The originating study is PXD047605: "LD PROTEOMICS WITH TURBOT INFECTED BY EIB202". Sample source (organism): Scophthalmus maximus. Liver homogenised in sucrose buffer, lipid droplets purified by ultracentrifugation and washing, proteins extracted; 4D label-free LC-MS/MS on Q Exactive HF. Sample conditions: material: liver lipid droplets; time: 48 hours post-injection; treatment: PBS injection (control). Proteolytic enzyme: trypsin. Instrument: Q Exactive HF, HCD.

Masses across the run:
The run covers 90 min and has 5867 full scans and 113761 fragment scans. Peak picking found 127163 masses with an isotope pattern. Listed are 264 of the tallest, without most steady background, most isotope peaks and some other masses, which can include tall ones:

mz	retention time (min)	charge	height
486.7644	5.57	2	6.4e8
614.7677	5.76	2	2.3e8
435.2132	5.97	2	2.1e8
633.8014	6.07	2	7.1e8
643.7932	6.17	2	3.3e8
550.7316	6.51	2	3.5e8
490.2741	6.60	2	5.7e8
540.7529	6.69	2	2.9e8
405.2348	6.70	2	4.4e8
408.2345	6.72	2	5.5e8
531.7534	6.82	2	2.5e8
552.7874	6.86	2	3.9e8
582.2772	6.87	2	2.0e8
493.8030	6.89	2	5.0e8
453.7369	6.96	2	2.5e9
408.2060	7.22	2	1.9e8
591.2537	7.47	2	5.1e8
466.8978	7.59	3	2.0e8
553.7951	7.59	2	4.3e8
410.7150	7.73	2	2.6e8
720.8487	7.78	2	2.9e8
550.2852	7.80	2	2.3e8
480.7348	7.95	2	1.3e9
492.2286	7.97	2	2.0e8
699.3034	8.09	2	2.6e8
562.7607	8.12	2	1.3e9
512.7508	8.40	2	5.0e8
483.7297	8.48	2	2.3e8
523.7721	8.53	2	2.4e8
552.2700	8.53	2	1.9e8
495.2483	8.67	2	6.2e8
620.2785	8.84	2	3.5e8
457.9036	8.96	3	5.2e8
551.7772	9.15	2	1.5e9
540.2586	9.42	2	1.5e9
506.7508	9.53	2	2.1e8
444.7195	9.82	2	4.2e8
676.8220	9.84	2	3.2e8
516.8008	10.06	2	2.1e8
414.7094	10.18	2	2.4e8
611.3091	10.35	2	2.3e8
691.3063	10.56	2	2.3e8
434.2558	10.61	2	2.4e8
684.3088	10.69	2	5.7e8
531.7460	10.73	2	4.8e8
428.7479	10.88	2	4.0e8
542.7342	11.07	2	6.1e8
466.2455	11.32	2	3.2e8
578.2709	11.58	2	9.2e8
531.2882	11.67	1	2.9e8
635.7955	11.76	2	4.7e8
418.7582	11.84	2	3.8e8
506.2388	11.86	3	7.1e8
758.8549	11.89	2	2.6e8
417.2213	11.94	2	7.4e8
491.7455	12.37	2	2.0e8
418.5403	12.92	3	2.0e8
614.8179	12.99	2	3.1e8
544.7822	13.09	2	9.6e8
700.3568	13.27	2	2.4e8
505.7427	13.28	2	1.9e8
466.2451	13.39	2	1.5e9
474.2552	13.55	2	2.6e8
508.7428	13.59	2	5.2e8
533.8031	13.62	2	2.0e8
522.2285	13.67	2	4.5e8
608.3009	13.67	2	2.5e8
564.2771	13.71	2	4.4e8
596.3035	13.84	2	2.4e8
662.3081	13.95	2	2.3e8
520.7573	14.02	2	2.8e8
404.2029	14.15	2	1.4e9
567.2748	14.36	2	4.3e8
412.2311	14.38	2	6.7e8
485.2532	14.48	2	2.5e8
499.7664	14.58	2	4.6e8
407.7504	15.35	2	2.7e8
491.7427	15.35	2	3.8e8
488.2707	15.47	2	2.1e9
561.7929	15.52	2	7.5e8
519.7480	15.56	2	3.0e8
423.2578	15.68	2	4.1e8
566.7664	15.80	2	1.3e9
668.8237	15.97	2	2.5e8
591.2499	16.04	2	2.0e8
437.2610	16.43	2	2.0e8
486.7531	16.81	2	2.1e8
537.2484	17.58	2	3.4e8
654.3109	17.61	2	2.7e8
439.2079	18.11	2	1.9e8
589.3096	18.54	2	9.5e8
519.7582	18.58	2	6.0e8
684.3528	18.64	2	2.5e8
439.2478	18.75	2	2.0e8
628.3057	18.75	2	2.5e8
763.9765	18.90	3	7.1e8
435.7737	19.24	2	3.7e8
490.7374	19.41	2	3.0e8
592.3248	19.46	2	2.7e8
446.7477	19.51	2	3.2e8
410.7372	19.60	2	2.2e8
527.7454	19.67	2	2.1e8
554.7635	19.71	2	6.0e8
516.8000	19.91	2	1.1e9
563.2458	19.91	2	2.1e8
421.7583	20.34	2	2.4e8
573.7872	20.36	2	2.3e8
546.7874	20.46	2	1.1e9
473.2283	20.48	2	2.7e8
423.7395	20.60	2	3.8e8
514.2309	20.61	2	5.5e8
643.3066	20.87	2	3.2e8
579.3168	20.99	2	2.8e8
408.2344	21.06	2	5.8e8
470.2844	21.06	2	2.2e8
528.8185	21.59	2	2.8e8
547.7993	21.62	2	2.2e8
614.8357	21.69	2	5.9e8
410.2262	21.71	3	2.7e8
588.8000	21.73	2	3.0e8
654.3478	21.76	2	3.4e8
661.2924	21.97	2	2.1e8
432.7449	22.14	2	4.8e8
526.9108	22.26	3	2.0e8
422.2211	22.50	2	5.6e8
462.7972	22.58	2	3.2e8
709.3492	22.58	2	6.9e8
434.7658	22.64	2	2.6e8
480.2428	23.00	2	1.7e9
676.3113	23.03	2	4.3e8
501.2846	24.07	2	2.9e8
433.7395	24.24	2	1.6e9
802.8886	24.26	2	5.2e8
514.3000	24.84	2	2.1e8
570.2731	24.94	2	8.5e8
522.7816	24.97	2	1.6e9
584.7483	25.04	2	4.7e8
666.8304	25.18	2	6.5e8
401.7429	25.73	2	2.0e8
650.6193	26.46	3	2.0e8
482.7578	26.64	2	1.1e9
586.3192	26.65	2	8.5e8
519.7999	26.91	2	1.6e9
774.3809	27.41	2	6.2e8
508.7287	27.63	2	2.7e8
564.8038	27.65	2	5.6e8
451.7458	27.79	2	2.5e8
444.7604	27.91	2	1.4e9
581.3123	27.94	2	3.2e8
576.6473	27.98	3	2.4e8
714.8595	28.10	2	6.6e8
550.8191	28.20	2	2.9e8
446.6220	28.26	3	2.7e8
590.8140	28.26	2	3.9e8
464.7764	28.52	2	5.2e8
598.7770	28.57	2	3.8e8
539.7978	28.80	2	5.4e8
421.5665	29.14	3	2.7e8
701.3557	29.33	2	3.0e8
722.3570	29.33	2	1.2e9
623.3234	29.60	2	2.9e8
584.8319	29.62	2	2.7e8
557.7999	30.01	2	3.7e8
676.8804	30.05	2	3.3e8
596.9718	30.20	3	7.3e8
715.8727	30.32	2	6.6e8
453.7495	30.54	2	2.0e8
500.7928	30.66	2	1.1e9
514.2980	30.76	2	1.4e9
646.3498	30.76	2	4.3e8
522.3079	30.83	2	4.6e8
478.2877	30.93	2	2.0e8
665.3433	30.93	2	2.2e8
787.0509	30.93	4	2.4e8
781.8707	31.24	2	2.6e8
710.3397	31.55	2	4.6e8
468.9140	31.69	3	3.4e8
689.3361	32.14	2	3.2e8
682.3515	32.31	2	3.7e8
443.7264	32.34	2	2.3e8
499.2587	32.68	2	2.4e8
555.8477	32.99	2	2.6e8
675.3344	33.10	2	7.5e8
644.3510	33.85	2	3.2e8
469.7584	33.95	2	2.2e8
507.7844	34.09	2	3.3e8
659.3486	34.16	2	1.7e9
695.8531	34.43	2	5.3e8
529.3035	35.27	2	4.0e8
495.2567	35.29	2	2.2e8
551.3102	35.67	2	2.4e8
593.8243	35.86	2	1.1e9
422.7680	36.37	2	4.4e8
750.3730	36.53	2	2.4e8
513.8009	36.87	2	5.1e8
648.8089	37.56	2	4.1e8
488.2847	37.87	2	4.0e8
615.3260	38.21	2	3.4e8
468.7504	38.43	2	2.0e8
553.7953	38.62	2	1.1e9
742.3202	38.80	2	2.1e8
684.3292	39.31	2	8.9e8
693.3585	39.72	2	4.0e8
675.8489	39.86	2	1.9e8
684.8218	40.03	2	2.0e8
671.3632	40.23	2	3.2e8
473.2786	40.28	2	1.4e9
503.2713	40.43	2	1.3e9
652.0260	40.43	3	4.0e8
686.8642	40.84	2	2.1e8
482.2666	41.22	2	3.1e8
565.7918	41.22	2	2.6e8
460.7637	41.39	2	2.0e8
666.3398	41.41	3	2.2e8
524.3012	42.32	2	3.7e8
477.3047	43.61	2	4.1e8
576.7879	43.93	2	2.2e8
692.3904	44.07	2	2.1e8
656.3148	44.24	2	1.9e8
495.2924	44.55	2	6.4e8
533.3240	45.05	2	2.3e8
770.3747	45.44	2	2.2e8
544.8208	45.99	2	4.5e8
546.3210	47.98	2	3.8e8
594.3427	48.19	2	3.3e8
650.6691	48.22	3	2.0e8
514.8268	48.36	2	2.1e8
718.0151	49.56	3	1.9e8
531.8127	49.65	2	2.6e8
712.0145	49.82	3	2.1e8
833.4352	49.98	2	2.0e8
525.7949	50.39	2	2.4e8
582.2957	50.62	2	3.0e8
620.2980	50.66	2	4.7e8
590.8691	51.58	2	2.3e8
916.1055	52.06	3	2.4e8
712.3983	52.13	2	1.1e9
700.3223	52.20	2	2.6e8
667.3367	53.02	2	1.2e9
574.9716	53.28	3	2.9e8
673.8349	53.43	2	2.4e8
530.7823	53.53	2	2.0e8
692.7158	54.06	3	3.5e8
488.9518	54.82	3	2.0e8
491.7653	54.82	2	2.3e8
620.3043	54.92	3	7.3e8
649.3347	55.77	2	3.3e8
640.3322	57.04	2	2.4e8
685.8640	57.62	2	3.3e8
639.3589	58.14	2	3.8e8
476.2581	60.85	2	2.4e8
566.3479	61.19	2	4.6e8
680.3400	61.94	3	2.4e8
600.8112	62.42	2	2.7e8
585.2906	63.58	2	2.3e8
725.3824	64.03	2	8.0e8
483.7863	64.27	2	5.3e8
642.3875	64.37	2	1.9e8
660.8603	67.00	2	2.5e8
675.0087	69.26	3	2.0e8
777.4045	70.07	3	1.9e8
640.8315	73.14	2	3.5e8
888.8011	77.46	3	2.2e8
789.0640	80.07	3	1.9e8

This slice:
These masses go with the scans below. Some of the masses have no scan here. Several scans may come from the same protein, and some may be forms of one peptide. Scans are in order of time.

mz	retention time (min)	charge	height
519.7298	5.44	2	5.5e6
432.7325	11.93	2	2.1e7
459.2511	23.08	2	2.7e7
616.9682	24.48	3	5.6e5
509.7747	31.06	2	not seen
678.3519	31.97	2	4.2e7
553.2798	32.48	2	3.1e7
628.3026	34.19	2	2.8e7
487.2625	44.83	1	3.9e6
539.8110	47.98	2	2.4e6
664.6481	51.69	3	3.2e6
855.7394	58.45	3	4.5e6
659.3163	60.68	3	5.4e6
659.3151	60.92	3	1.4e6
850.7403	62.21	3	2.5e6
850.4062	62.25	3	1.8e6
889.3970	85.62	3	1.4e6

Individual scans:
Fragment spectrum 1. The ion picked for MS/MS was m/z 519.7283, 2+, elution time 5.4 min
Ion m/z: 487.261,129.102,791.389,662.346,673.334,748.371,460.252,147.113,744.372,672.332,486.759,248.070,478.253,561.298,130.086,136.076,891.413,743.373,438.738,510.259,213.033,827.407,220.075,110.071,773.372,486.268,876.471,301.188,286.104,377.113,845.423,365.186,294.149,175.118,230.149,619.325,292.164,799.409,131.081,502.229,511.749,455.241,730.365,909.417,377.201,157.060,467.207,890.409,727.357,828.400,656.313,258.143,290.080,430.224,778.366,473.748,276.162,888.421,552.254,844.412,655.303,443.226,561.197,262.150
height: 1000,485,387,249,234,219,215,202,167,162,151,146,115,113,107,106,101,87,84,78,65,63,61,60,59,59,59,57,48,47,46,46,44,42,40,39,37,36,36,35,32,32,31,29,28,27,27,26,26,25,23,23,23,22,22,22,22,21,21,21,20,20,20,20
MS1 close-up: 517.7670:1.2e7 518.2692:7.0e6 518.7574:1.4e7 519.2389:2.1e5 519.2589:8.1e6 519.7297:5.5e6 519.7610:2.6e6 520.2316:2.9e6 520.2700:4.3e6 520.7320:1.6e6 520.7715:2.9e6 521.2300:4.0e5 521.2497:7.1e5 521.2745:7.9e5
Sequence: SC[Carbamidomethyl]ETTPTSR
Assignment confidence: 99%
Competing matches: none
Marked peaks: {"175.12": "y(1)", "220.08": "a(2)", "248.07": "b(2)", "262.15": "y(2)", "377.11": "b(3)", "443.23": "y(4)-NH3", "460.25": "y(4)", "467.21": "y(8)-H2O(2+)", "561.20": "b(5)-H2O", "561.30": "y(5)", "662.35": "y(6)", "773.37": "y(7)-H2O", "791.39": "y(7)"}

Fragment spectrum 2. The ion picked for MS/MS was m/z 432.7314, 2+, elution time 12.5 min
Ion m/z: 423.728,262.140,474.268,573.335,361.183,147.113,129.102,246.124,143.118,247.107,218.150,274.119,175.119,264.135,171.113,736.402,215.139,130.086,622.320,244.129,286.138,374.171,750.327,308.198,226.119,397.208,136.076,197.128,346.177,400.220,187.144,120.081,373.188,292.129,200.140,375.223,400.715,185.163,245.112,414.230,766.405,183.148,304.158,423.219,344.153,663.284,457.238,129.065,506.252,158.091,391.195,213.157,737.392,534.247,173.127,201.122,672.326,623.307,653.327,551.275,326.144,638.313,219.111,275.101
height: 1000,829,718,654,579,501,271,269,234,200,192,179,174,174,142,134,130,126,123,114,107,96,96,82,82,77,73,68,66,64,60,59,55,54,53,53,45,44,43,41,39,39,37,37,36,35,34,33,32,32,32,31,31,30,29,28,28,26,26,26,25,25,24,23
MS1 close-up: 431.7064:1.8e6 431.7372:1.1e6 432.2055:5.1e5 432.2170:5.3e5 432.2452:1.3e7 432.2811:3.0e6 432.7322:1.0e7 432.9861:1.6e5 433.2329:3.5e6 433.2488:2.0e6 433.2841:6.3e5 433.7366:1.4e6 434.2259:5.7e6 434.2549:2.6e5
Sequence: QYVLGER
Assignment confidence: 99%
Competing matches: none
Marked peaks: {"136.08": "immonium Y", "143.12": "internal LG-CO", "158.09": "y(1)-NH3", "171.11": "internal LG", "175.12": "y(1)", "264.14": "a(2)", "274.12": "b(2)-H2O", "275.10": "b(2)-NH3", "292.13": "b(2)", "304.16": "y(2)", "344.15": "y(3)-NH3", "361.18": "y(3)", "373.19": "b(3)-H2O", "374.17": "b(3)-NH3", "391.20": "b(3)", "423.73": "parent-H2O(2+)", "457.24": "y(4)-NH3", "474.27": "y(4)", "573.34": "y(5)", "736.40": "y(6)"}

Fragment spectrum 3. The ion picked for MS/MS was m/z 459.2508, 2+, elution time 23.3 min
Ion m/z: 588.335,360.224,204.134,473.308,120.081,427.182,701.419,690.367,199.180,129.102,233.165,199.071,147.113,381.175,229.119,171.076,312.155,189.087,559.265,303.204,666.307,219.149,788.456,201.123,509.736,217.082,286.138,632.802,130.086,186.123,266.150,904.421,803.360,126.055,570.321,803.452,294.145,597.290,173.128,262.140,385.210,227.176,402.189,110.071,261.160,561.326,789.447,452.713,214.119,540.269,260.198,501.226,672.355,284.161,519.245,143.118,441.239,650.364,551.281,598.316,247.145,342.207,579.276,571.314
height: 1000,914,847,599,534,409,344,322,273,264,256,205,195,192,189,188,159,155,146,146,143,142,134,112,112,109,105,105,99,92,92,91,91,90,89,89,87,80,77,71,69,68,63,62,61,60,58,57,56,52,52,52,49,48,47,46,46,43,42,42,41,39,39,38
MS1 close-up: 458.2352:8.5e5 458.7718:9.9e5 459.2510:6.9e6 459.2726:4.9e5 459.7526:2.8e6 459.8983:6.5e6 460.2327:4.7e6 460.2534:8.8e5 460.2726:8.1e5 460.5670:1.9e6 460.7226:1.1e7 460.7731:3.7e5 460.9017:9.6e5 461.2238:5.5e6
Sequence: ESLDLGVGK
Assignment confidence: 99%
Competing matches: none
Marked peaks: {"129.10": "y(1)-H2O", "130.09": "y(1)-NH3", "147.11": "y(1)", "173.13": "internal SL-CO", "186.12": "y(2)-H2O", "189.09": "a(2)", "199.07": "b(2)-H2O", "201.12": "internal SL", "204.13": "y(2)", "214.12": "internal GVG", "217.08": "b(2)", "229.12": "internal LD", "286.14": "internal DLG", "303.20": "y(3)", "312.16": "b(3)-H2O", "342.21": "y(7)-H2O(2+)", "360.22": "y(4)", "385.21": "internal DLGV", "427.18": "b(4)-H2O", "473.31": "y(5)", "540.27": "b(5)-H2O", "570.32": "y(6)-H2O", "571.31": "y(6)-NH3", "588.34": "y(6)", "597.29": "b(6)-H2O", "701.42": "y(7)", "788.46": "y(8)"}

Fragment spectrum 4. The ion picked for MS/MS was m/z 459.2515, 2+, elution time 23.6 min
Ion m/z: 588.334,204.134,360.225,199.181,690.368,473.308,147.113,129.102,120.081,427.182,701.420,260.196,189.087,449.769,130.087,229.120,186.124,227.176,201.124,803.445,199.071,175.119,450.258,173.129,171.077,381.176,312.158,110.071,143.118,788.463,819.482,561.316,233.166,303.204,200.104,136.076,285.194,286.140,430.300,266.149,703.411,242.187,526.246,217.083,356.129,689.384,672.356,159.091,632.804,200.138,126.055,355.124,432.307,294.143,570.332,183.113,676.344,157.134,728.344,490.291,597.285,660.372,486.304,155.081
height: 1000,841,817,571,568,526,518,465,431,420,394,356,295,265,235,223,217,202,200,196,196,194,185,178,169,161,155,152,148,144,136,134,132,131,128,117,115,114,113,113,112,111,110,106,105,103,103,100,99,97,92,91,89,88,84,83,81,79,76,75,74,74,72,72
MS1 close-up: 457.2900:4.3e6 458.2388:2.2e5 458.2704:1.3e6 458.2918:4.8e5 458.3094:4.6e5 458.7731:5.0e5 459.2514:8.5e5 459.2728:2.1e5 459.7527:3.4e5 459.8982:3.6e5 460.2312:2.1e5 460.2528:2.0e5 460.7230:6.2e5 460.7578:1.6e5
Same precursor as scan 3 and at about the same time. Recurring here: that scan's b(2), y(1), y(2), y(3), y(4), y(5), y(6) and y(7).
Sequence: ESLDLGVGK
Assignment confidence: 99%
Competing matches: none
Marked peaks: {"129.10": "y(1)-H2O", "130.09": "y(1)-NH3", "147.11": "y(1)", "173.13": "internal SL-CO", "183.11": "internal SL-H2O", "186.12": "y(2)-H2O", "189.09": "a(2)", "199.07": "b(2)-H2O", "201.12": "internal SL", "204.13": "y(2)", "217.08": "b(2)", "229.12": "internal LD", "285.19": "y(3)-H2O", "286.14": "internal DLG", "303.20": "y(3)", "312.16": "b(3)-H2O", "360.23": "y(4)", "427.18": "b(4)-H2O", "473.31": "y(5)", "588.33": "y(6)", "597.29": "b(6)-H2O", "701.42": "y(7)"}

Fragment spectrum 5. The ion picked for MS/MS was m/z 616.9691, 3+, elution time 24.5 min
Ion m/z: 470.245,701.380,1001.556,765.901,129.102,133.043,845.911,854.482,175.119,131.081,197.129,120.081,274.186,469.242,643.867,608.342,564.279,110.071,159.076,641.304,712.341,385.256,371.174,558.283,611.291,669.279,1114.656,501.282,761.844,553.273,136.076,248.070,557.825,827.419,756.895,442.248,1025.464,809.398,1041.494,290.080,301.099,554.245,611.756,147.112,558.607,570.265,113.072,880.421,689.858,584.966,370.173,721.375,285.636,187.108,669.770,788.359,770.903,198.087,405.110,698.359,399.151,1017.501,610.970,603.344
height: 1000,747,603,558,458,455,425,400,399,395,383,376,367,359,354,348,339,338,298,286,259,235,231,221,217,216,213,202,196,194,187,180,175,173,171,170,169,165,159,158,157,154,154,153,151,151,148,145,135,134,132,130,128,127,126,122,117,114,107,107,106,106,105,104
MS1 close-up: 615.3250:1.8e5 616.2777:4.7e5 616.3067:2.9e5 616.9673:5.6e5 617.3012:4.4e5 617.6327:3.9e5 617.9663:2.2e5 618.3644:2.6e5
Sequence: no confident match

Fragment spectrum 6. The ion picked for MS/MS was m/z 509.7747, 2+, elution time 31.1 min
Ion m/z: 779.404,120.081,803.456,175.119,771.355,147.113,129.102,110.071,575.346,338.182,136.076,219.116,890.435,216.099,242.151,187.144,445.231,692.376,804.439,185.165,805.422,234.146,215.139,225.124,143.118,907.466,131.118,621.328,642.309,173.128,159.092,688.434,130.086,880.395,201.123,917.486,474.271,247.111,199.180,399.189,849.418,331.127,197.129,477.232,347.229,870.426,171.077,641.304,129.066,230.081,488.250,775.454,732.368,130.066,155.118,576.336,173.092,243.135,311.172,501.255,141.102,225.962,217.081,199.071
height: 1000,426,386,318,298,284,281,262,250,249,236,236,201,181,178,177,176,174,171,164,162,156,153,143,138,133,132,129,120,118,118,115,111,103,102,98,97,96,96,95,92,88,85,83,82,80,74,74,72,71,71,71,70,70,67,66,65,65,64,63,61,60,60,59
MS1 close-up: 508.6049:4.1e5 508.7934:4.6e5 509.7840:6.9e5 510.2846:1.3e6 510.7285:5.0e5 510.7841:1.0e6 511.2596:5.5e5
Sequence: TNDLDLLSK
Assignment confidence: 99%
Competing matches: none
Marked peaks: {"129.10": "y(1)-H2O", "130.09": "y(1)-NH3", "147.11": "y(1)", "199.07": "b(2)-NH3", "216.10": "b(2)", "234.15": "y(2)", "331.13": "b(3)", "347.23": "y(3)", "501.26": "parent-NH3(2+)", "575.35": "y(5)", "688.43": "y(6)", "803.46": "y(7)", "917.49": "y(8)"}

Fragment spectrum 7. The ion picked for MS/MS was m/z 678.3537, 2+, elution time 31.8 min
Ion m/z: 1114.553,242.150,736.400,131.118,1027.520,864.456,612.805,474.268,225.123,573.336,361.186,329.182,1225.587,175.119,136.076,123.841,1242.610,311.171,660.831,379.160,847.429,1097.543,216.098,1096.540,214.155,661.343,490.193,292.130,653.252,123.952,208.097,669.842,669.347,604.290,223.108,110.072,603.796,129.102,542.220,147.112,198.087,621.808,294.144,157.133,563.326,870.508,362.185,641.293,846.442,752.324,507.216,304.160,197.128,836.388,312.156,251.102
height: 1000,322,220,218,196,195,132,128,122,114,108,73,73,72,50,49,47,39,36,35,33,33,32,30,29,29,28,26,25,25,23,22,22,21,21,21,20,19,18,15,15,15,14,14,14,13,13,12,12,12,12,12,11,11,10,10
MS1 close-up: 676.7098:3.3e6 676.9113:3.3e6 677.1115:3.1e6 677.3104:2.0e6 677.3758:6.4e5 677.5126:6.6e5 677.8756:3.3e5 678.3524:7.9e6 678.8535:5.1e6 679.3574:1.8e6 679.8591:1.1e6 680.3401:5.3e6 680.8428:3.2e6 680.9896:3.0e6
Against scan 2, the neutral mass is about 491.24 Da heavier. Recurring here: scan 2's y(1), y(2), y(3), y(4), y(5) and y(6).
Sequence: IQSYQYVLGER
Assignment confidence: 99%
Competing matches: none
Marked peaks: {"136.08": "immonium Y", "175.12": "y(1)", "198.09": "internal QS-H2O", "214.16": "a(2)", "216.10": "internal QS", "223.11": "internal SY-CO", "225.12": "b(2)-NH3", "242.15": "b(2)", "251.10": "internal SY", "292.13": "internal YQ", "304.16": "y(2)", "311.17": "b(3)-H2O", "312.16": "b(3)-NH3", "329.18": "b(3)", "361.19": "y(3)", "379.16": "internal QSY", "474.27": "y(4)", "507.22": "internal QSYQ", "573.34": "y(5)", "612.81": "y(10)-H2O(2+)", "621.81": "y(10)(2+)", "669.35": "parent-H2O(2+)", "669.84": "parent-NH3(2+)", "736.40": "y(6)", "846.44": "y(7)-H2O", "847.43": "y(7)-NH3", "864.46": "y(7)", "1027.52": "y(8)", "1096.54": "y(9)-H2O", "1097.54": "y(9)-H2O iso1", "1114.55": "y(9)", "1225.59": "y(10)-NH3", "1242.61": "y(10)"}

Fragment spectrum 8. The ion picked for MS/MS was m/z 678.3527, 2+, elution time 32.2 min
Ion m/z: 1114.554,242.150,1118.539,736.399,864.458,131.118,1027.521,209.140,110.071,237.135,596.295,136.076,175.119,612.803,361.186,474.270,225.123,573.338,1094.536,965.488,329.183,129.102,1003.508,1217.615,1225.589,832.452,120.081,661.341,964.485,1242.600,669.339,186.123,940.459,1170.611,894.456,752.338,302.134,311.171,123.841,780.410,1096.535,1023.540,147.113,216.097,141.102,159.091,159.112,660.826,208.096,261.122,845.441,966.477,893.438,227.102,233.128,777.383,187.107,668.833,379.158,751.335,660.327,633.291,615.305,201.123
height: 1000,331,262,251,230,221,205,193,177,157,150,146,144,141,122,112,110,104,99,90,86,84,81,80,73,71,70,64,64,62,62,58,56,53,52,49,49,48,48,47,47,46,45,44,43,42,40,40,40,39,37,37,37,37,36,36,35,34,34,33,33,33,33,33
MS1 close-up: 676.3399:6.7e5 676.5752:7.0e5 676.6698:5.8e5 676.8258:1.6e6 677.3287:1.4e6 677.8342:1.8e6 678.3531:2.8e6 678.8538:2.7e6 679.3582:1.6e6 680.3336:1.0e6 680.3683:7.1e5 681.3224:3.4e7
Same precursor as scan 7 and at about the same time. The peaks in common include scan 7's y(1), y(3), y(4), y(5), y(6), y(7), y(8) and y(9).
Sequence: IQSYQYVLGER
Assignment confidence: 99%
Competing matches: none
Marked peaks: {"136.08": "immonium Y", "175.12": "y(1)", "216.10": "internal QS", "225.12": "b(2)-NH3", "242.15": "b(2)", "311.17": "b(3)-H2O", "329.18": "b(3)", "361.19": "y(3)", "474.27": "y(4)", "573.34": "y(5)", "612.80": "y(10)-H2O(2+)", "736.40": "y(6)", "864.46": "y(7)", "1027.52": "y(8)", "1096.54": "y(9)-H2O", "1114.55": "y(9)", "1225.59": "y(10)-NH3"}

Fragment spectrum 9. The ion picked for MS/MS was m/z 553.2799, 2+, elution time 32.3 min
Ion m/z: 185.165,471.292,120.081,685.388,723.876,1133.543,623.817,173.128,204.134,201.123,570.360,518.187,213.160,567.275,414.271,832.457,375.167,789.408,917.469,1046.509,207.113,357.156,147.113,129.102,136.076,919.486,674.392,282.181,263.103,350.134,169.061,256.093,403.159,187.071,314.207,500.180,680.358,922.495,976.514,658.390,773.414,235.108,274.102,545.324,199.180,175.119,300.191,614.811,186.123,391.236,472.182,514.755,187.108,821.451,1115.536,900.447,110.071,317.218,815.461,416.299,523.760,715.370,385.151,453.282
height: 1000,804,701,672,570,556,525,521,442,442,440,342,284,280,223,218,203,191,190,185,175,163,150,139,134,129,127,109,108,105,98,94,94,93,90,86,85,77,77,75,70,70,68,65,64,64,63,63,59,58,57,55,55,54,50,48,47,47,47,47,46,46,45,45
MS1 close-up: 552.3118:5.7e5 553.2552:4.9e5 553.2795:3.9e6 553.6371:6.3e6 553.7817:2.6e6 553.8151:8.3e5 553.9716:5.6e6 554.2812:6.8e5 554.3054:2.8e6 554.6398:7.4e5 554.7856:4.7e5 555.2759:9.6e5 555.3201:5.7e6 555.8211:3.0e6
Sequence: EGSFDVGPLGK
Assignment confidence: 99%
Competing matches: none
Marked peaks: {"120.08": "immonium F", "129.10": "y(1)-H2O", "147.11": "y(1)", "169.06": "b(2)-H2O", "186.12": "y(2)-H2O", "187.07": "b(2)", "187.11": "y(2)-NH3", "204.13": "y(2)", "256.09": "b(3)-H2O", "274.10": "b(3)", "300.19": "y(3)-NH3", "317.22": "y(3)", "350.13": "internal SFD", "403.16": "b(4)-H2O", "414.27": "y(4)", "471.29": "y(5)", "518.19": "b(5)-H2O", "570.36": "y(6)", "685.39": "y(7)", "832.46": "y(8)", "919.49": "y(9)", "976.51": "y(10)"}
Looks chimeric with: LVSILSEQDEELRK, charge 3, m/z 553.64; its peaks: b(2) 213.16, y(3) 416.30, y(6) 789.41, y(7) 917.47, y(8) 1046.51, y(9) 1133.54

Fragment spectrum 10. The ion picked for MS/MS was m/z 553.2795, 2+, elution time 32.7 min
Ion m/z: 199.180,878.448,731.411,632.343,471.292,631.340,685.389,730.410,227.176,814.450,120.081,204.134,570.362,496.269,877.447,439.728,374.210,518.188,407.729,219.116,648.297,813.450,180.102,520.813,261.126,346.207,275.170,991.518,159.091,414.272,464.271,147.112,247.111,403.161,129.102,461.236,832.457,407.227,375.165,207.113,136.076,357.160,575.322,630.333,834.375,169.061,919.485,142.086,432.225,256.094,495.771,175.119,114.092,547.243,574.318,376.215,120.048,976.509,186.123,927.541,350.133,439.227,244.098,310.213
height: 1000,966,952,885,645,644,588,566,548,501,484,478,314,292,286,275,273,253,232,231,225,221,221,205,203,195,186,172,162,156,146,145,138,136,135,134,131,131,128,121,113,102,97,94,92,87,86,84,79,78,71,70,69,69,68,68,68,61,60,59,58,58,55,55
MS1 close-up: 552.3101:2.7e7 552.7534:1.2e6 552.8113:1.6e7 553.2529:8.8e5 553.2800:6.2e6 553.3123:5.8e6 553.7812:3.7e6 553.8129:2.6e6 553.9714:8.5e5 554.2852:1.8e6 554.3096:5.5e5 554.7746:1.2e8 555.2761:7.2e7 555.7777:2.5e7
Same precursor as scan 9 and at about the same time. The peaks in common include scan 9's y(2), y(4), y(5), y(6), y(7), y(8), y(9) and y(10).
Sequence: EGSFDVGPLGK
Assignment confidence: 99%
Competing matches: none
Marked peaks: {"120.08": "immonium F", "129.10": "y(1)-H2O", "147.11": "y(1)", "169.06": "b(2)-H2O", "186.12": "y(2)-H2O", "204.13": "y(2)", "256.09": "b(3)-H2O", "350.13": "internal SFD", "403.16": "b(4)-H2O", "407.73": "y(8)-H2O(2+)", "414.27": "y(4)", "471.29": "y(5)", "518.19": "b(5)-H2O", "570.36": "y(6)", "685.39": "y(7)", "814.45": "y(8)-H2O", "832.46": "y(8)", "919.49": "y(9)", "976.51": "y(10)"}

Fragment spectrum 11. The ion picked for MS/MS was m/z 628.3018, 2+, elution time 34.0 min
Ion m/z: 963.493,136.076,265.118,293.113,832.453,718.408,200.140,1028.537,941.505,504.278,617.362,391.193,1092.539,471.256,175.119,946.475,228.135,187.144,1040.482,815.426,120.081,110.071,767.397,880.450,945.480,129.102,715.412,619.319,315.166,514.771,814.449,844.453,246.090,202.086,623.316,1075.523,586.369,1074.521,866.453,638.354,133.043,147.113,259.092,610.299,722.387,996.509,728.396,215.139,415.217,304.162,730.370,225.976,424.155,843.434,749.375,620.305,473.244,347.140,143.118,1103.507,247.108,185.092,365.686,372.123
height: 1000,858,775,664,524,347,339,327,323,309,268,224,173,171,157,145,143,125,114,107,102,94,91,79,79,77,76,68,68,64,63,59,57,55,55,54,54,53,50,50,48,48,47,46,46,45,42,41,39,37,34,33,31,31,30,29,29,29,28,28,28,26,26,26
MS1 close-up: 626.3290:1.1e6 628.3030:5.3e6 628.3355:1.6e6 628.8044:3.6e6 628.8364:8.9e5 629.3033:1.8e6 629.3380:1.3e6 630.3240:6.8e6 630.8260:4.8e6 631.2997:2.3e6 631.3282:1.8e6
Sequence: YEMNTLLSER
Assignment confidence: 99%
Competing matches: none
Marked peaks: {"136.08": "immonium Y", "175.12": "y(1)", "187.14": "internal TL-CO", "215.14": "internal TL", "246.09": "internal MN", "265.12": "a(2)", "293.11": "b(2)", "304.16": "y(2)", "347.14": "internal MNT", "391.19": "y(3)", "424.16": "b(3)", "473.24": "y(8)-H2O(2+)", "504.28": "y(4)", "617.36": "y(5)", "718.41": "y(6)", "814.45": "y(7)-H2O", "815.43": "y(7)-NH3", "832.45": "y(7)", "945.48": "y(8)-H2O", "963.49": "y(8)", "1074.52": "y(9)-H2O", "1075.52": "y(9)-H2O iso1", "1092.54": "y(9)"}

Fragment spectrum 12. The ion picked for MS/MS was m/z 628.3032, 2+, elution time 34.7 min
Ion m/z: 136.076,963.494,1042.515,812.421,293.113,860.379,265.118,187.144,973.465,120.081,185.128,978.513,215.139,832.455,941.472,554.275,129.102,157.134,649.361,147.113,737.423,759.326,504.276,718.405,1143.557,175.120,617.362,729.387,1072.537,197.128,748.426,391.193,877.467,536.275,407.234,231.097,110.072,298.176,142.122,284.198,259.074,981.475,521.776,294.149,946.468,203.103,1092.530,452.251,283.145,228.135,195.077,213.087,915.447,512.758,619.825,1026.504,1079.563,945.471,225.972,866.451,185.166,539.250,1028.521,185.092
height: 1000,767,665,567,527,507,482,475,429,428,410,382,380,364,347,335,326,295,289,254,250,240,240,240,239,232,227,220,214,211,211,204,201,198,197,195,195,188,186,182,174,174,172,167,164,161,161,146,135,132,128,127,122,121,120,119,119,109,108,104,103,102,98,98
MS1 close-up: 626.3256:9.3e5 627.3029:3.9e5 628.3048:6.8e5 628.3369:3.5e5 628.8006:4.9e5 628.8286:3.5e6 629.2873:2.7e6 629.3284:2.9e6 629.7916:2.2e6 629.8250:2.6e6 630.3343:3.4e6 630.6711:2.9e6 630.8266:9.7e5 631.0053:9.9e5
Same precursor as scan 11. Shared peaks include that scan's y(1), y(3), y(4), y(5), y(6), y(7), y(8) and y(9).
Sequence: YEMNTLLSER
Assignment confidence: 99%
Competing matches: none
Marked peaks: {"136.08": "immonium Y", "175.12": "y(1)", "265.12": "a(2)", "293.11": "b(2)", "391.19": "y(3)", "504.28": "y(4)", "617.36": "y(5)", "718.41": "y(6)", "832.46": "y(7)", "945.47": "y(8)-H2O", "946.47": "y(8)-NH3", "963.49": "y(8)", "1092.53": "y(9)"}
Looks chimeric with: LTTEYLELM[Oxidation]K, charge 2, m/z 628.83; its peaks: y(1) 147.11, b(2) 215.14, y(2) 294.15, y(3) 407.23, y(4) 536.28, y(5) 649.36, y(6) 812.42, y(7) 941.47, y(8) 1042.52, y(9) 1143.56

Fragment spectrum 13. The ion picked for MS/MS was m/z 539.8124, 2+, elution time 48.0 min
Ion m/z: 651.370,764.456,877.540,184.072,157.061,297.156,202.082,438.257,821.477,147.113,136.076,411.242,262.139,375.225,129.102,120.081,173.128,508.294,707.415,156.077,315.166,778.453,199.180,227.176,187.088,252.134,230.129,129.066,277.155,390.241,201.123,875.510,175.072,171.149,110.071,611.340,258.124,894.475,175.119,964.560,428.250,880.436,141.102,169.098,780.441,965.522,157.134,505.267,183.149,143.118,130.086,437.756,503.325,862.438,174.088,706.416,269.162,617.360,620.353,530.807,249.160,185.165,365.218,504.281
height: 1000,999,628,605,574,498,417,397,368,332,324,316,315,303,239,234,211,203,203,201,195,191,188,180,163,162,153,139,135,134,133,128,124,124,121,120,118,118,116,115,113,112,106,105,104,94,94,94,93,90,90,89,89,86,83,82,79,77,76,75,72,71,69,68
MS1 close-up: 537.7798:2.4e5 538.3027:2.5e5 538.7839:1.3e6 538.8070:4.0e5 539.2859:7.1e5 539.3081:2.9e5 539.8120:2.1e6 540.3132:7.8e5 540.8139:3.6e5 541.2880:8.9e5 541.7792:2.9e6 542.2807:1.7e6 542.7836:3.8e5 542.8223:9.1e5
Sequence: [Carbamidomethyl]-GSLIIYLDK
Assignment confidence: 75%
Competing matches: none
Marked peaks: {"129.10": "y(1)-H2O", "130.09": "y(1)-NH3", "136.08": "immonium Y", "147.11": "y(1)", "173.13": "internal SL-CO", "174.09": "a(2)", "184.07": "b(2)-H2O", "199.18": "internal LI-CO", "201.12": "internal SL", "202.08": "b(2)", "227.18": "internal LI", "249.16": "internal IY-CO", "262.14": "y(2)", "277.16": "internal IY", "297.16": "b(3)-H2O", "315.17": "b(3)", "375.23": "y(3)", "390.24": "internal IIY", "428.25": "b(4)", "503.33": "internal LIIY", "505.27": "internal IYLD", "530.81": "parent-H2O(2+)", "651.37": "y(5)", "764.46": "y(6)", "877.54": "y(7)"}

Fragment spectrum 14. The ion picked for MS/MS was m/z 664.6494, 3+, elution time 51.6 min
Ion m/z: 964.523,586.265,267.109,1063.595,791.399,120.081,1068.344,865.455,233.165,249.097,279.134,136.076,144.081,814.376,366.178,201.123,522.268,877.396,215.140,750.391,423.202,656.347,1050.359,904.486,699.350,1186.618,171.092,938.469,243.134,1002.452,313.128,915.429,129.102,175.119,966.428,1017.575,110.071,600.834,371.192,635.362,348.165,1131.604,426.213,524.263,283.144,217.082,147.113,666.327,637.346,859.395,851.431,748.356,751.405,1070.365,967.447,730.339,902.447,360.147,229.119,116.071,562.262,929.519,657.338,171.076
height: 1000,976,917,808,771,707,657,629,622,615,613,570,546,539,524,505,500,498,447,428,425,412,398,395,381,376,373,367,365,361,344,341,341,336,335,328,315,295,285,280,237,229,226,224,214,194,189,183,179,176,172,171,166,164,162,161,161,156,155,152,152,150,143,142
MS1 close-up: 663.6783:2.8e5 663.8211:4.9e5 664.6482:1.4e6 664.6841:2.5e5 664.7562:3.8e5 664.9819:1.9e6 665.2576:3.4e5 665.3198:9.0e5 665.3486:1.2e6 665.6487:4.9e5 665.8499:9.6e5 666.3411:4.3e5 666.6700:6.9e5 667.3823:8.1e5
Sequence: LEQFTEELSTDIYTM[Oxidation]R
Assignment confidence: 99%
Competing matches: none
Marked peaks: {"120.08": "immonium F", "136.08": "immonium Y", "175.12": "y(1)", "215.14": "a(2)", "243.13": "b(2)", "371.19": "b(3)", "423.20": "y(3)", "522.27": "y(4)-CH4SO", "586.27": "y(4)", "699.35": "y(5)", "730.34": "b(6)-H2O", "748.36": "b(6)", "814.38": "y(6)", "851.43": "y(7)-CH4SO", "877.40": "b(7)", "915.43": "y(7)", "1002.45": "y(8)"}

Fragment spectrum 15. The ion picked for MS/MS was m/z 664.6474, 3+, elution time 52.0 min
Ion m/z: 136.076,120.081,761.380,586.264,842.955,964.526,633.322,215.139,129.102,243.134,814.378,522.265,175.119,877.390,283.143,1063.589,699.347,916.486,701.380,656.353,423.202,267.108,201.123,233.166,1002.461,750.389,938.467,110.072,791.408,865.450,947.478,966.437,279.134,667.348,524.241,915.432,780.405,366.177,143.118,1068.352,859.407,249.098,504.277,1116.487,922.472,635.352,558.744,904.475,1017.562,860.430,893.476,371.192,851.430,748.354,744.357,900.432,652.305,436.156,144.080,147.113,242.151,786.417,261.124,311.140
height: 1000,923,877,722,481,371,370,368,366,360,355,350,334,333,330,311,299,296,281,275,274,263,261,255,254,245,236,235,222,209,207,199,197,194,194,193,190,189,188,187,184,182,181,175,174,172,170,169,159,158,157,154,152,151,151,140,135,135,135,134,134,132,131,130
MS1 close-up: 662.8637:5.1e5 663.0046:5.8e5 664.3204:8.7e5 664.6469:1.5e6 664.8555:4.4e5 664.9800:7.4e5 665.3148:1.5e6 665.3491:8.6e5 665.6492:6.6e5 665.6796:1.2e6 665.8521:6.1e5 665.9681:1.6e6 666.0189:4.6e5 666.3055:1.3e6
The same precursor as scan 14 and at about the same time. The peaks in common include scan 14's b(7), y(1), y(3), y(4), y(5), y(6), y(7) and y(8).
Sequence: LEQFTEELSTDIYTM[Oxidation]R
Assignment confidence: 99%
Competing matches: none
Marked peaks: {"120.08": "immonium F", "136.08": "immonium Y", "175.12": "y(1)", "215.14": "a(2)", "243.13": "b(2)", "371.19": "b(3)", "423.20": "y(3)", "522.27": "y(4)-CH4SO", "586.26": "y(4)", "635.35": "y(5)-CH4SO", "699.35": "y(5)", "748.35": "b(6)", "814.38": "y(6)", "851.43": "y(7)-CH4SO", "877.39": "b(7)", "915.43": "y(7)", "1002.46": "y(8)"}

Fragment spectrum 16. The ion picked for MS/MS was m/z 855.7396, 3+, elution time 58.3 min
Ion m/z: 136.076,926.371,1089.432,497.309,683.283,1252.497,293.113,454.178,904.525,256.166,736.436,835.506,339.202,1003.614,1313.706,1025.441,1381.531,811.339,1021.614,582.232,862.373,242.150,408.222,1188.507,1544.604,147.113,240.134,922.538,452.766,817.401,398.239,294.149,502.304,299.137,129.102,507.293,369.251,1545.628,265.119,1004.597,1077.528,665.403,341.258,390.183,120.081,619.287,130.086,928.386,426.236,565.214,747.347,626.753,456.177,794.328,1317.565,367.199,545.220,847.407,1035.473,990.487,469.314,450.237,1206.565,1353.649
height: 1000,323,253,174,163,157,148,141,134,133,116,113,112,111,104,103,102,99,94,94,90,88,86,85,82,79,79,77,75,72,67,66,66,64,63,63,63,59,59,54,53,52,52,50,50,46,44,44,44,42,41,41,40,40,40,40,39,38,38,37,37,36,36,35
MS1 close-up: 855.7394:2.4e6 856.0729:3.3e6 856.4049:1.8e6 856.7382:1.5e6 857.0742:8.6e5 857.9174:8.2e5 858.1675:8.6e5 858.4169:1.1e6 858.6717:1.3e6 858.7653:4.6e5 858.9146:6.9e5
Sequence: VGVLQPAAVSVYEYYDQTQC[Carbamidomethyl]M[Oxidation]K
Assignment confidence: 99%
Competing matches: none
Marked peaks: {"129.10": "a(2)", "130.09": "y(1)-NH3", "136.08": "immonium Y", "147.11": "y(1)", "240.13": "internal PAA", "242.15": "internal LQ", "256.17": "b(3)", "265.12": "internal YE-CO", "293.11": "internal YE", "294.15": "y(2)", "339.20": "internal LQP", "341.26": "a(4)", "369.25": "b(4)", "390.18": "y(3)-CH4SO", "398.24": "internal GVLQ", "426.24": "internal PAAVS", "454.18": "y(3)", "456.18": "internal YEY", "469.31": "a(5)", "497.31": "b(5)", "545.22": "y(8)(2+)", "565.21": "y(4)-NH3", "582.23": "y(4)", "619.29": "y(5)-CH4SO", "626.75": "y(9)(2+)", "665.40": "b(7)", "683.28": "y(5)", "736.44": "b(8)", "747.35": "y(6)-CH4SO", "794.33": "y(6)-NH3", "811.34": "y(6)", "835.51": "b(9)", "862.37": "y(7)-CH4SO", "904.53": "b(10)-H2O", "922.54": "b(10)", "926.37": "y(7)", "1021.61": "b(11)", "1025.44": "y(8)-CH4SO", "1089.43": "y(8)", "1188.51": "y(9)-CH4SO", "1252.50": "y(9)", "1313.71": "b(13)", "1381.53": "y(10)", "1544.60": "y(11)"}

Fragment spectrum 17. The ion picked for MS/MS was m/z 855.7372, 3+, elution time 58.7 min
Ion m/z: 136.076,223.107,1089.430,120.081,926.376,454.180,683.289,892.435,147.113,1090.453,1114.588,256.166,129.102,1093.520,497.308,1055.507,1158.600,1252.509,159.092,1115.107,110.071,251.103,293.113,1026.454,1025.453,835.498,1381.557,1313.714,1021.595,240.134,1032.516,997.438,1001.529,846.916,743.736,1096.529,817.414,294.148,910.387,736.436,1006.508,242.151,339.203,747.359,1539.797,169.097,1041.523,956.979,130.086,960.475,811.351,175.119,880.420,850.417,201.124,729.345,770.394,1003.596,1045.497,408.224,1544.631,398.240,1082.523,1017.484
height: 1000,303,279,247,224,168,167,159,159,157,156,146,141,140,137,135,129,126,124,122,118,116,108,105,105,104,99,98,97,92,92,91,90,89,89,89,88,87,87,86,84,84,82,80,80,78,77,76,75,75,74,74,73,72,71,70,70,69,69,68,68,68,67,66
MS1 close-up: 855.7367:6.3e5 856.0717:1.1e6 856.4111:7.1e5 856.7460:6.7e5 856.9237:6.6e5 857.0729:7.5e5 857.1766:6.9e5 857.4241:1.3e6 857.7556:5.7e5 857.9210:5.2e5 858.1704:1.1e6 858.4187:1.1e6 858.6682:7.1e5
Same precursor as scan 16 and at about the same time. The peaks in common include that scan's y(3), y(5), y(6), y(7), y(8), y(9), y(10) and y(11).
Sequence: VGVLQPAAVSVYEYYDQTQC[Carbamidomethyl]M[Oxidation]K
Assignment confidence: 99%
Competing matches: none
Marked peaks: {"129.10": "a(2)", "130.09": "y(1)-NH3", "136.08": "immonium Y", "147.11": "y(1)", "169.10": "internal PA", "240.13": "internal PAA", "242.15": "internal LQ", "256.17": "b(3)", "293.11": "internal YE", "294.15": "y(2)", "339.20": "internal LQP", "398.24": "internal GVLQ", "454.18": "y(3)", "497.31": "b(5)", "683.29": "y(5)", "736.44": "b(8)", "811.35": "y(6)", "835.50": "b(9)", "926.38": "y(7)", "1003.60": "b(11)-H2O", "1021.60": "b(11)", "1026.45": "y(17)-NH3(2+)", "1089.43": "y(8)", "1090.45": "y(18)-NH3(2+)", "1252.51": "y(9)", "1313.71": "b(13)", "1381.56": "y(10)", "1544.63": "y(11)"}

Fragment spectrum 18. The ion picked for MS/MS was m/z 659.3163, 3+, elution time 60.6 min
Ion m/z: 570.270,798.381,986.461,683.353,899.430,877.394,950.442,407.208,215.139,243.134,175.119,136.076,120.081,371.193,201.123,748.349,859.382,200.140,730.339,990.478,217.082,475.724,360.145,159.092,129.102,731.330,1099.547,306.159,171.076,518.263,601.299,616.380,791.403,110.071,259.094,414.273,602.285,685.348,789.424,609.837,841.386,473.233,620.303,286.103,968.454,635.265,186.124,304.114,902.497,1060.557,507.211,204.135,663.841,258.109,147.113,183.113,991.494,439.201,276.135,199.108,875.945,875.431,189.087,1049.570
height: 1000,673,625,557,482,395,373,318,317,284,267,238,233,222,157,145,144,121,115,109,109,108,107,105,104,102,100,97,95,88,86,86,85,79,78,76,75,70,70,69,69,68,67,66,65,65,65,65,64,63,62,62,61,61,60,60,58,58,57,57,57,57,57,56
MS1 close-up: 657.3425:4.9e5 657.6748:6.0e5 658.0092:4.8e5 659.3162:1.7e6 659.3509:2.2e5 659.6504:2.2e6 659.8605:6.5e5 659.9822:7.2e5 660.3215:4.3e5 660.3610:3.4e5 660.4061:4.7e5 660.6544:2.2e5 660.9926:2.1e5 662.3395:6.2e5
Against scan 15, the neutral mass is about 15.99 Da lighter. The peaks in common include that scan's b(2), b(3), b(6), b(7) and y(1). Shifted by that mass: scan 15's y(3) to 407.21, y(4) to 570.27, y(5) to 683.35, y(6) to 798.38, y(7) to 899.43.
Sequence: LEQFTEELSTDIYTMR
Assignment confidence: 99%
Competing matches: none
Marked peaks: {"120.08": "immonium F", "136.08": "immonium Y", "171.08": "internal ST-H2O", "175.12": "y(1)", "183.11": "internal LS-H2O", "189.09": "internal ST", "201.12": "internal LS", "215.14": "a(2)", "217.08": "internal TD", "243.13": "b(2)", "258.11": "internal EQ", "259.09": "internal EE", "276.14": "internal QF", "286.10": "internal STD-H2O", "304.11": "internal STD", "306.16": "y(2)", "371.19": "b(3)", "407.21": "y(3)", "507.21": "internal FTEE", "518.26": "b(4)", "570.27": "y(4)", "601.30": "b(5)-H2O", "602.29": "b(5)-NH3", "683.35": "y(5)", "730.34": "b(6)-H2O", "731.33": "b(6)-NH3", "748.35": "b(6)", "798.38": "y(6)", "859.38": "b(7)-H2O", "877.39": "b(7)", "899.43": "y(7)", "968.45": "y(8)-H2O", "986.46": "y(8)", "990.48": "b(8)", "1099.55": "y(9)"}

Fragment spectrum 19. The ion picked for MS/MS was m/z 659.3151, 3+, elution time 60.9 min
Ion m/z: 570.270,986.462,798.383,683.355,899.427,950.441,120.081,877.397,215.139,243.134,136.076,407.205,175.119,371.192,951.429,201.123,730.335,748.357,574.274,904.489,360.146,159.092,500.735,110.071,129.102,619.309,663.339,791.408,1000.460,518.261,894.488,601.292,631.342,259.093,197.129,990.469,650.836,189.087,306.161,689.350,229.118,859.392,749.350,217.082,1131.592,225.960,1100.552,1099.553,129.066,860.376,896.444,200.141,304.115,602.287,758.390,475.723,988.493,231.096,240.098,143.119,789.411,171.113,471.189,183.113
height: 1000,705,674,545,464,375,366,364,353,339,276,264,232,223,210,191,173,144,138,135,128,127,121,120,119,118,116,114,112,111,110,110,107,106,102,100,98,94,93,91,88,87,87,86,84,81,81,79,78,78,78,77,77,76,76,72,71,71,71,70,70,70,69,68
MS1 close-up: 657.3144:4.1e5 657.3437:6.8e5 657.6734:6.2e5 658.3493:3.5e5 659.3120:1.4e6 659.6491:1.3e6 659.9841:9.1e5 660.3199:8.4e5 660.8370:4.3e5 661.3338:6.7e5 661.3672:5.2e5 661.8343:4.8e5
The same precursor as scan 18 and at about the same time. Shared peaks include that scan's y(2), y(3), y(4), y(5), y(6), y(7), y(8) and y(9).
Sequence: LEQFTEELSTDIYTMR
Assignment confidence: 99%
Competing matches: none
Marked peaks: {"120.08": "immonium F", "136.08": "immonium Y", "175.12": "y(1)", "183.11": "internal LS-H2O", "189.09": "internal ST", "201.12": "internal LS", "215.14": "a(2)", "217.08": "internal TD", "229.12": "internal DI", "231.10": "internal TE", "243.13": "b(2)", "259.09": "internal EE", "304.12": "internal STD", "306.16": "y(2)", "371.19": "b(3)", "407.21": "y(3)", "518.26": "b(4)", "570.27": "y(4)", "601.29": "b(5)-H2O", "602.29": "b(5)-NH3", "619.31": "b(5)", "683.36": "y(5)", "730.34": "b(6)-H2O", "748.36": "b(6)", "798.38": "y(6)", "859.39": "b(7)-H2O", "860.38": "b(7)-NH3", "877.40": "b(7)", "899.43": "y(7)", "986.46": "y(8)", "990.47": "b(8)", "1099.55": "y(9)", "1100.55": "y(9) iso1"}

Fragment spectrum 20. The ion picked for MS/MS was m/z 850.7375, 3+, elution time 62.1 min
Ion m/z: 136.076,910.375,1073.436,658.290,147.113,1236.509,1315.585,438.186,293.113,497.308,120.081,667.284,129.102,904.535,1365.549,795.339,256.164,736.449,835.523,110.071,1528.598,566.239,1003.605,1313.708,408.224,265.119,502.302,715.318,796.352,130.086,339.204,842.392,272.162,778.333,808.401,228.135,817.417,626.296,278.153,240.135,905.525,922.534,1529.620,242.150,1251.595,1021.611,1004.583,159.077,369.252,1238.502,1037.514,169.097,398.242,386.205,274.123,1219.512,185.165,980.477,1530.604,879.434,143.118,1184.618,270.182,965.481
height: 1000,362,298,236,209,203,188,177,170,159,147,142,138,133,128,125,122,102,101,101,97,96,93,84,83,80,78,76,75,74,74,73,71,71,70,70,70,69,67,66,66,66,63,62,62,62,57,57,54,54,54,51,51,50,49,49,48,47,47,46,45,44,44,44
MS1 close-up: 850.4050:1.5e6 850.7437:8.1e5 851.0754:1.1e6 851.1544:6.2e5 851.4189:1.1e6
Sequence: VGVLQPAAVSVYEYYDQTQC[Carbamidomethyl]MK isolated at M+1
Assignment confidence: 99%
Competing matches: none
Marked peaks: {"129.10": "a(2)", "130.09": "y(1)-NH3", "136.08": "immonium Y", "147.11": "y(1)", "169.10": "internal PA", "240.14": "internal PAA", "242.15": "internal LQ", "256.16": "b(3)", "265.12": "internal YE-CO", "270.18": "internal GVL", "278.15": "y(2)", "293.11": "internal YE", "339.20": "internal LQP", "369.25": "b(4)", "398.24": "internal GVLQ", "438.19": "y(3)", "497.31": "b(5)", "566.24": "y(4)", "667.28": "y(5)", "736.45": "b(8)", "778.33": "y(6)-NH3", "795.34": "y(6)", "904.54": "b(10)-H2O", "905.53": "b(10)-NH3", "910.38": "y(7)", "922.53": "b(10)", "1003.61": "b(11)-H2O", "1004.58": "b(11)-NH3", "1021.61": "b(11)", "1073.44": "y(8)", "1236.51": "y(9)", "1313.71": "b(13)", "1365.55": "y(10)", "1528.60": "y(11)"}

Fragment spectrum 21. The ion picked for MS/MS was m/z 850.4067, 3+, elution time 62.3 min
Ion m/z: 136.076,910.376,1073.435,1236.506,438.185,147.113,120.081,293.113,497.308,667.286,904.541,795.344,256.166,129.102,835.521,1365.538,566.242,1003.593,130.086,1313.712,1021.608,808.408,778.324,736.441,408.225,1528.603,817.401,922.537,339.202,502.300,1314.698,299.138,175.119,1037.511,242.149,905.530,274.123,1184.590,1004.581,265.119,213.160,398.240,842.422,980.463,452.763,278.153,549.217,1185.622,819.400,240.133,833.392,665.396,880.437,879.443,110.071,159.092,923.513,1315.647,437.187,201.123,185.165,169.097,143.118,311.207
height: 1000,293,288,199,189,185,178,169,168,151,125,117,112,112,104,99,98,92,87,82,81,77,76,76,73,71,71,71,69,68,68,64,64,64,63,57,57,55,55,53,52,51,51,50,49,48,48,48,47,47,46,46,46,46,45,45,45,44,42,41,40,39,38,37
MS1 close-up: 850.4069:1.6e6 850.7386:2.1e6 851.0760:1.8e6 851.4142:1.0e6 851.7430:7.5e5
Against scan 17, this peptide measures about 15.99 Da lighter. The peaks in common include that scan's b(3), b(5), b(8), b(11), b(13) and y(1). Moved by the same mass: scan 17's y(2) to 278.15, y(3) to 438.19, y(5) to 667.29, y(6) to 795.34, y(7) to 910.38.
Sequence: VGVLQPAAVSVYEYYDQTQC[Carbamidomethyl]MK
Assignment confidence: 99%
Competing matches: none
Marked peaks: {"129.10": "a(2)", "130.09": "y(1)-NH3", "136.08": "immonium Y", "147.11": "y(1)", "169.10": "internal PA", "185.17": "internal VL-CO", "213.16": "internal VL", "240.13": "internal PAA", "242.15": "internal LQ", "256.17": "b(3)", "265.12": "internal YE-CO", "278.15": "y(2)", "293.11": "internal YE", "339.20": "internal LQP", "398.24": "internal GVLQ", "438.19": "y(3)", "497.31": "b(5)", "549.22": "y(4)-NH3", "566.24": "y(4)", "665.40": "b(7)", "667.29": "y(5)", "736.44": "b(8)", "778.32": "y(6)-NH3", "795.34": "y(6)", "904.54": "b(10)-H2O", "910.38": "y(7)", "922.54": "b(10)", "1003.59": "b(11)-H2O", "1004.58": "b(11)-NH3", "1021.61": "b(11)", "1073.44": "y(8)", "1236.51": "y(9)", "1313.71": "b(13)", "1365.54": "y(10)", "1528.60": "y(11)"}

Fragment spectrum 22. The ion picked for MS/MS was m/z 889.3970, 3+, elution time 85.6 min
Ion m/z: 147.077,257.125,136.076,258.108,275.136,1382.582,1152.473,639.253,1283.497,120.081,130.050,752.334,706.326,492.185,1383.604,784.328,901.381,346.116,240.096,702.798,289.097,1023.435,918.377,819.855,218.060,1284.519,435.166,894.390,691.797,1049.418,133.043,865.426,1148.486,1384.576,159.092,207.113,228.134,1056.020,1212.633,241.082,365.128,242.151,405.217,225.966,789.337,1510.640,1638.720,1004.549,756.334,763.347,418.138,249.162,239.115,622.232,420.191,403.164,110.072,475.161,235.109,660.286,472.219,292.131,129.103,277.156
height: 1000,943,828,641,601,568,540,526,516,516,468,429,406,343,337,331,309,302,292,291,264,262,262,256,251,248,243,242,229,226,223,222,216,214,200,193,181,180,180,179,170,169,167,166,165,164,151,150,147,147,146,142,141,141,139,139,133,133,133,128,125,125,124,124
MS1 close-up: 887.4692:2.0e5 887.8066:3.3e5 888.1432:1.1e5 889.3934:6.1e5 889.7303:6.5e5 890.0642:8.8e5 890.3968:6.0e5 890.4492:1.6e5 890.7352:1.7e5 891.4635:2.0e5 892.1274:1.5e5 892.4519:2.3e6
Sequence: YAPTC[Carbamidomethyl]LGMEEMVQQYLLFGC[Carbamidomethyl]QQ
Assignment confidence: 99%
Competing matches: none
Marked peaks: {"120.08": "immonium F", "130.05": "y(1)-NH3", "133.04": "immonium C(cam)", "136.08": "immonium Y", "147.08": "y(1)", "207.11": "a(2)", "218.06": "internal GC[Carbamidomethyl]", "228.13": "internal VQ", "235.11": "b(2)", "249.16": "internal YL-CO", "257.13": "y(2)-H2O", "258.11": "y(2)-NH3", "275.14": "y(2)", "277.16": "internal YL", "289.10": "internal C[Carbamidomethyl]Q", "292.13": "internal QY", "346.12": "internal GC[Carbamidomethyl]Q", "365.13": "internal FGC[Carbamidomethyl]", "405.22": "internal QYL", "418.14": "y(3)-NH3", "420.19": "internal QQY", "435.17": "y(3)", "475.16": "y(4)-NH3", "492.19": "y(4)", "622.23": "y(5)-NH3", "639.25": "y(5)", "660.29": "internal PTC[Carbamidomethyl]LGM", "706.33": "b(6)", "752.33": "y(6)", "763.35": "b(7)", "865.43": "y(7)", "894.39": "b(8)", "1023.44": "b(9)", "1152.47": "b(10)", "1283.50": "b(11)", "1382.58": "b(12)", "1510.64": "b(13)", "1638.72": "b(14)"}

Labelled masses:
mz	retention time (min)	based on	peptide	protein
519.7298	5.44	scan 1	SC[Carbamidomethyl]ETTPTSR	Complement component C3 isoform 3 (A0A2U9BPE7)
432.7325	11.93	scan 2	QYVLGER	Complement component C3 isoform 3 (A0A2U9BPE7)
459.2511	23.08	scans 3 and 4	ESLDLGVGK	Complement component C3 isoform 3 (A0A2U9BPE7)
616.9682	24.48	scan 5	unlabelled	-
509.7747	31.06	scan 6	TNDLDLLSK	Complement component C3 isoform 3 (A0A2U9BPE7)
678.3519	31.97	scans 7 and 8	IQSYQYVLGER	Complement component C3 isoform 3 (A0A2U9BPE7)
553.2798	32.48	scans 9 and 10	EGSFDVGPLGK	Complement component C3 isoform 3 (A0A2U9BPE7)
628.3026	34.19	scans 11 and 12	YEMNTLLSER	Complement component C3 isoform 3 (A0A2U9BPE7)
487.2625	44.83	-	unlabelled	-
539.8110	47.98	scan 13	[Carbamidomethyl]-GSLIIYLDK (uncertain)	Complement component C3 isoform 3 (A0A2U9BPE7), if the peptide is right
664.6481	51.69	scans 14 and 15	LEQFTEELSTDIYTM[Oxidation]R	Complement component C3 isoform 3 (A0A2U9BPE7)
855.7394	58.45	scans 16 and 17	VGVLQPAAVSVYEYYDQTQC[Carbamidomethyl]M[Oxidation]K	Complement component C3 isoform 3 (A0A2U9BPE7)
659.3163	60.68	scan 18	LEQFTEELSTDIYTMR	Complement component C3 isoform 3 (A0A2U9BPE7)
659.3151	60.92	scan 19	LEQFTEELSTDIYTMR	Complement component C3 isoform 3 (A0A2U9BPE7)
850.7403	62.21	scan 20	VGVLQPAAVSVYEYYDQTQC[Carbamidomethyl]MK isolated at M+1	Complement component C3 isoform 3 (A0A2U9BPE7)
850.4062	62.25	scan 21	VGVLQPAAVSVYEYYDQTQC[Carbamidomethyl]MK	Complement component C3 isoform 3 (A0A2U9BPE7)
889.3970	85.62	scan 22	YAPTC[Carbamidomethyl]LGMEEMVQQYLLFGC[Carbamidomethyl]QQ	Complement component C3 isoform 3 (A0A2U9BPE7)

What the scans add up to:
- Scans 1, 2, 3, 4, 6, 7, 8, 9, 10, 11, 12, 14, 15, 16, 17, 18, 19, 20, 21 and 22: 10 peptides of Complement component C3 isoform 3 (LOC118312169, A0A2U9BPE7). These scans cover residues 1405-1413, 1422-1431, 1459-1480, 1524-1532, 1541-1556, 1563-1573, 1585-1593, 1610-1620 and 1637-1658 of its 1658 residues. Scan 13 may belong here too.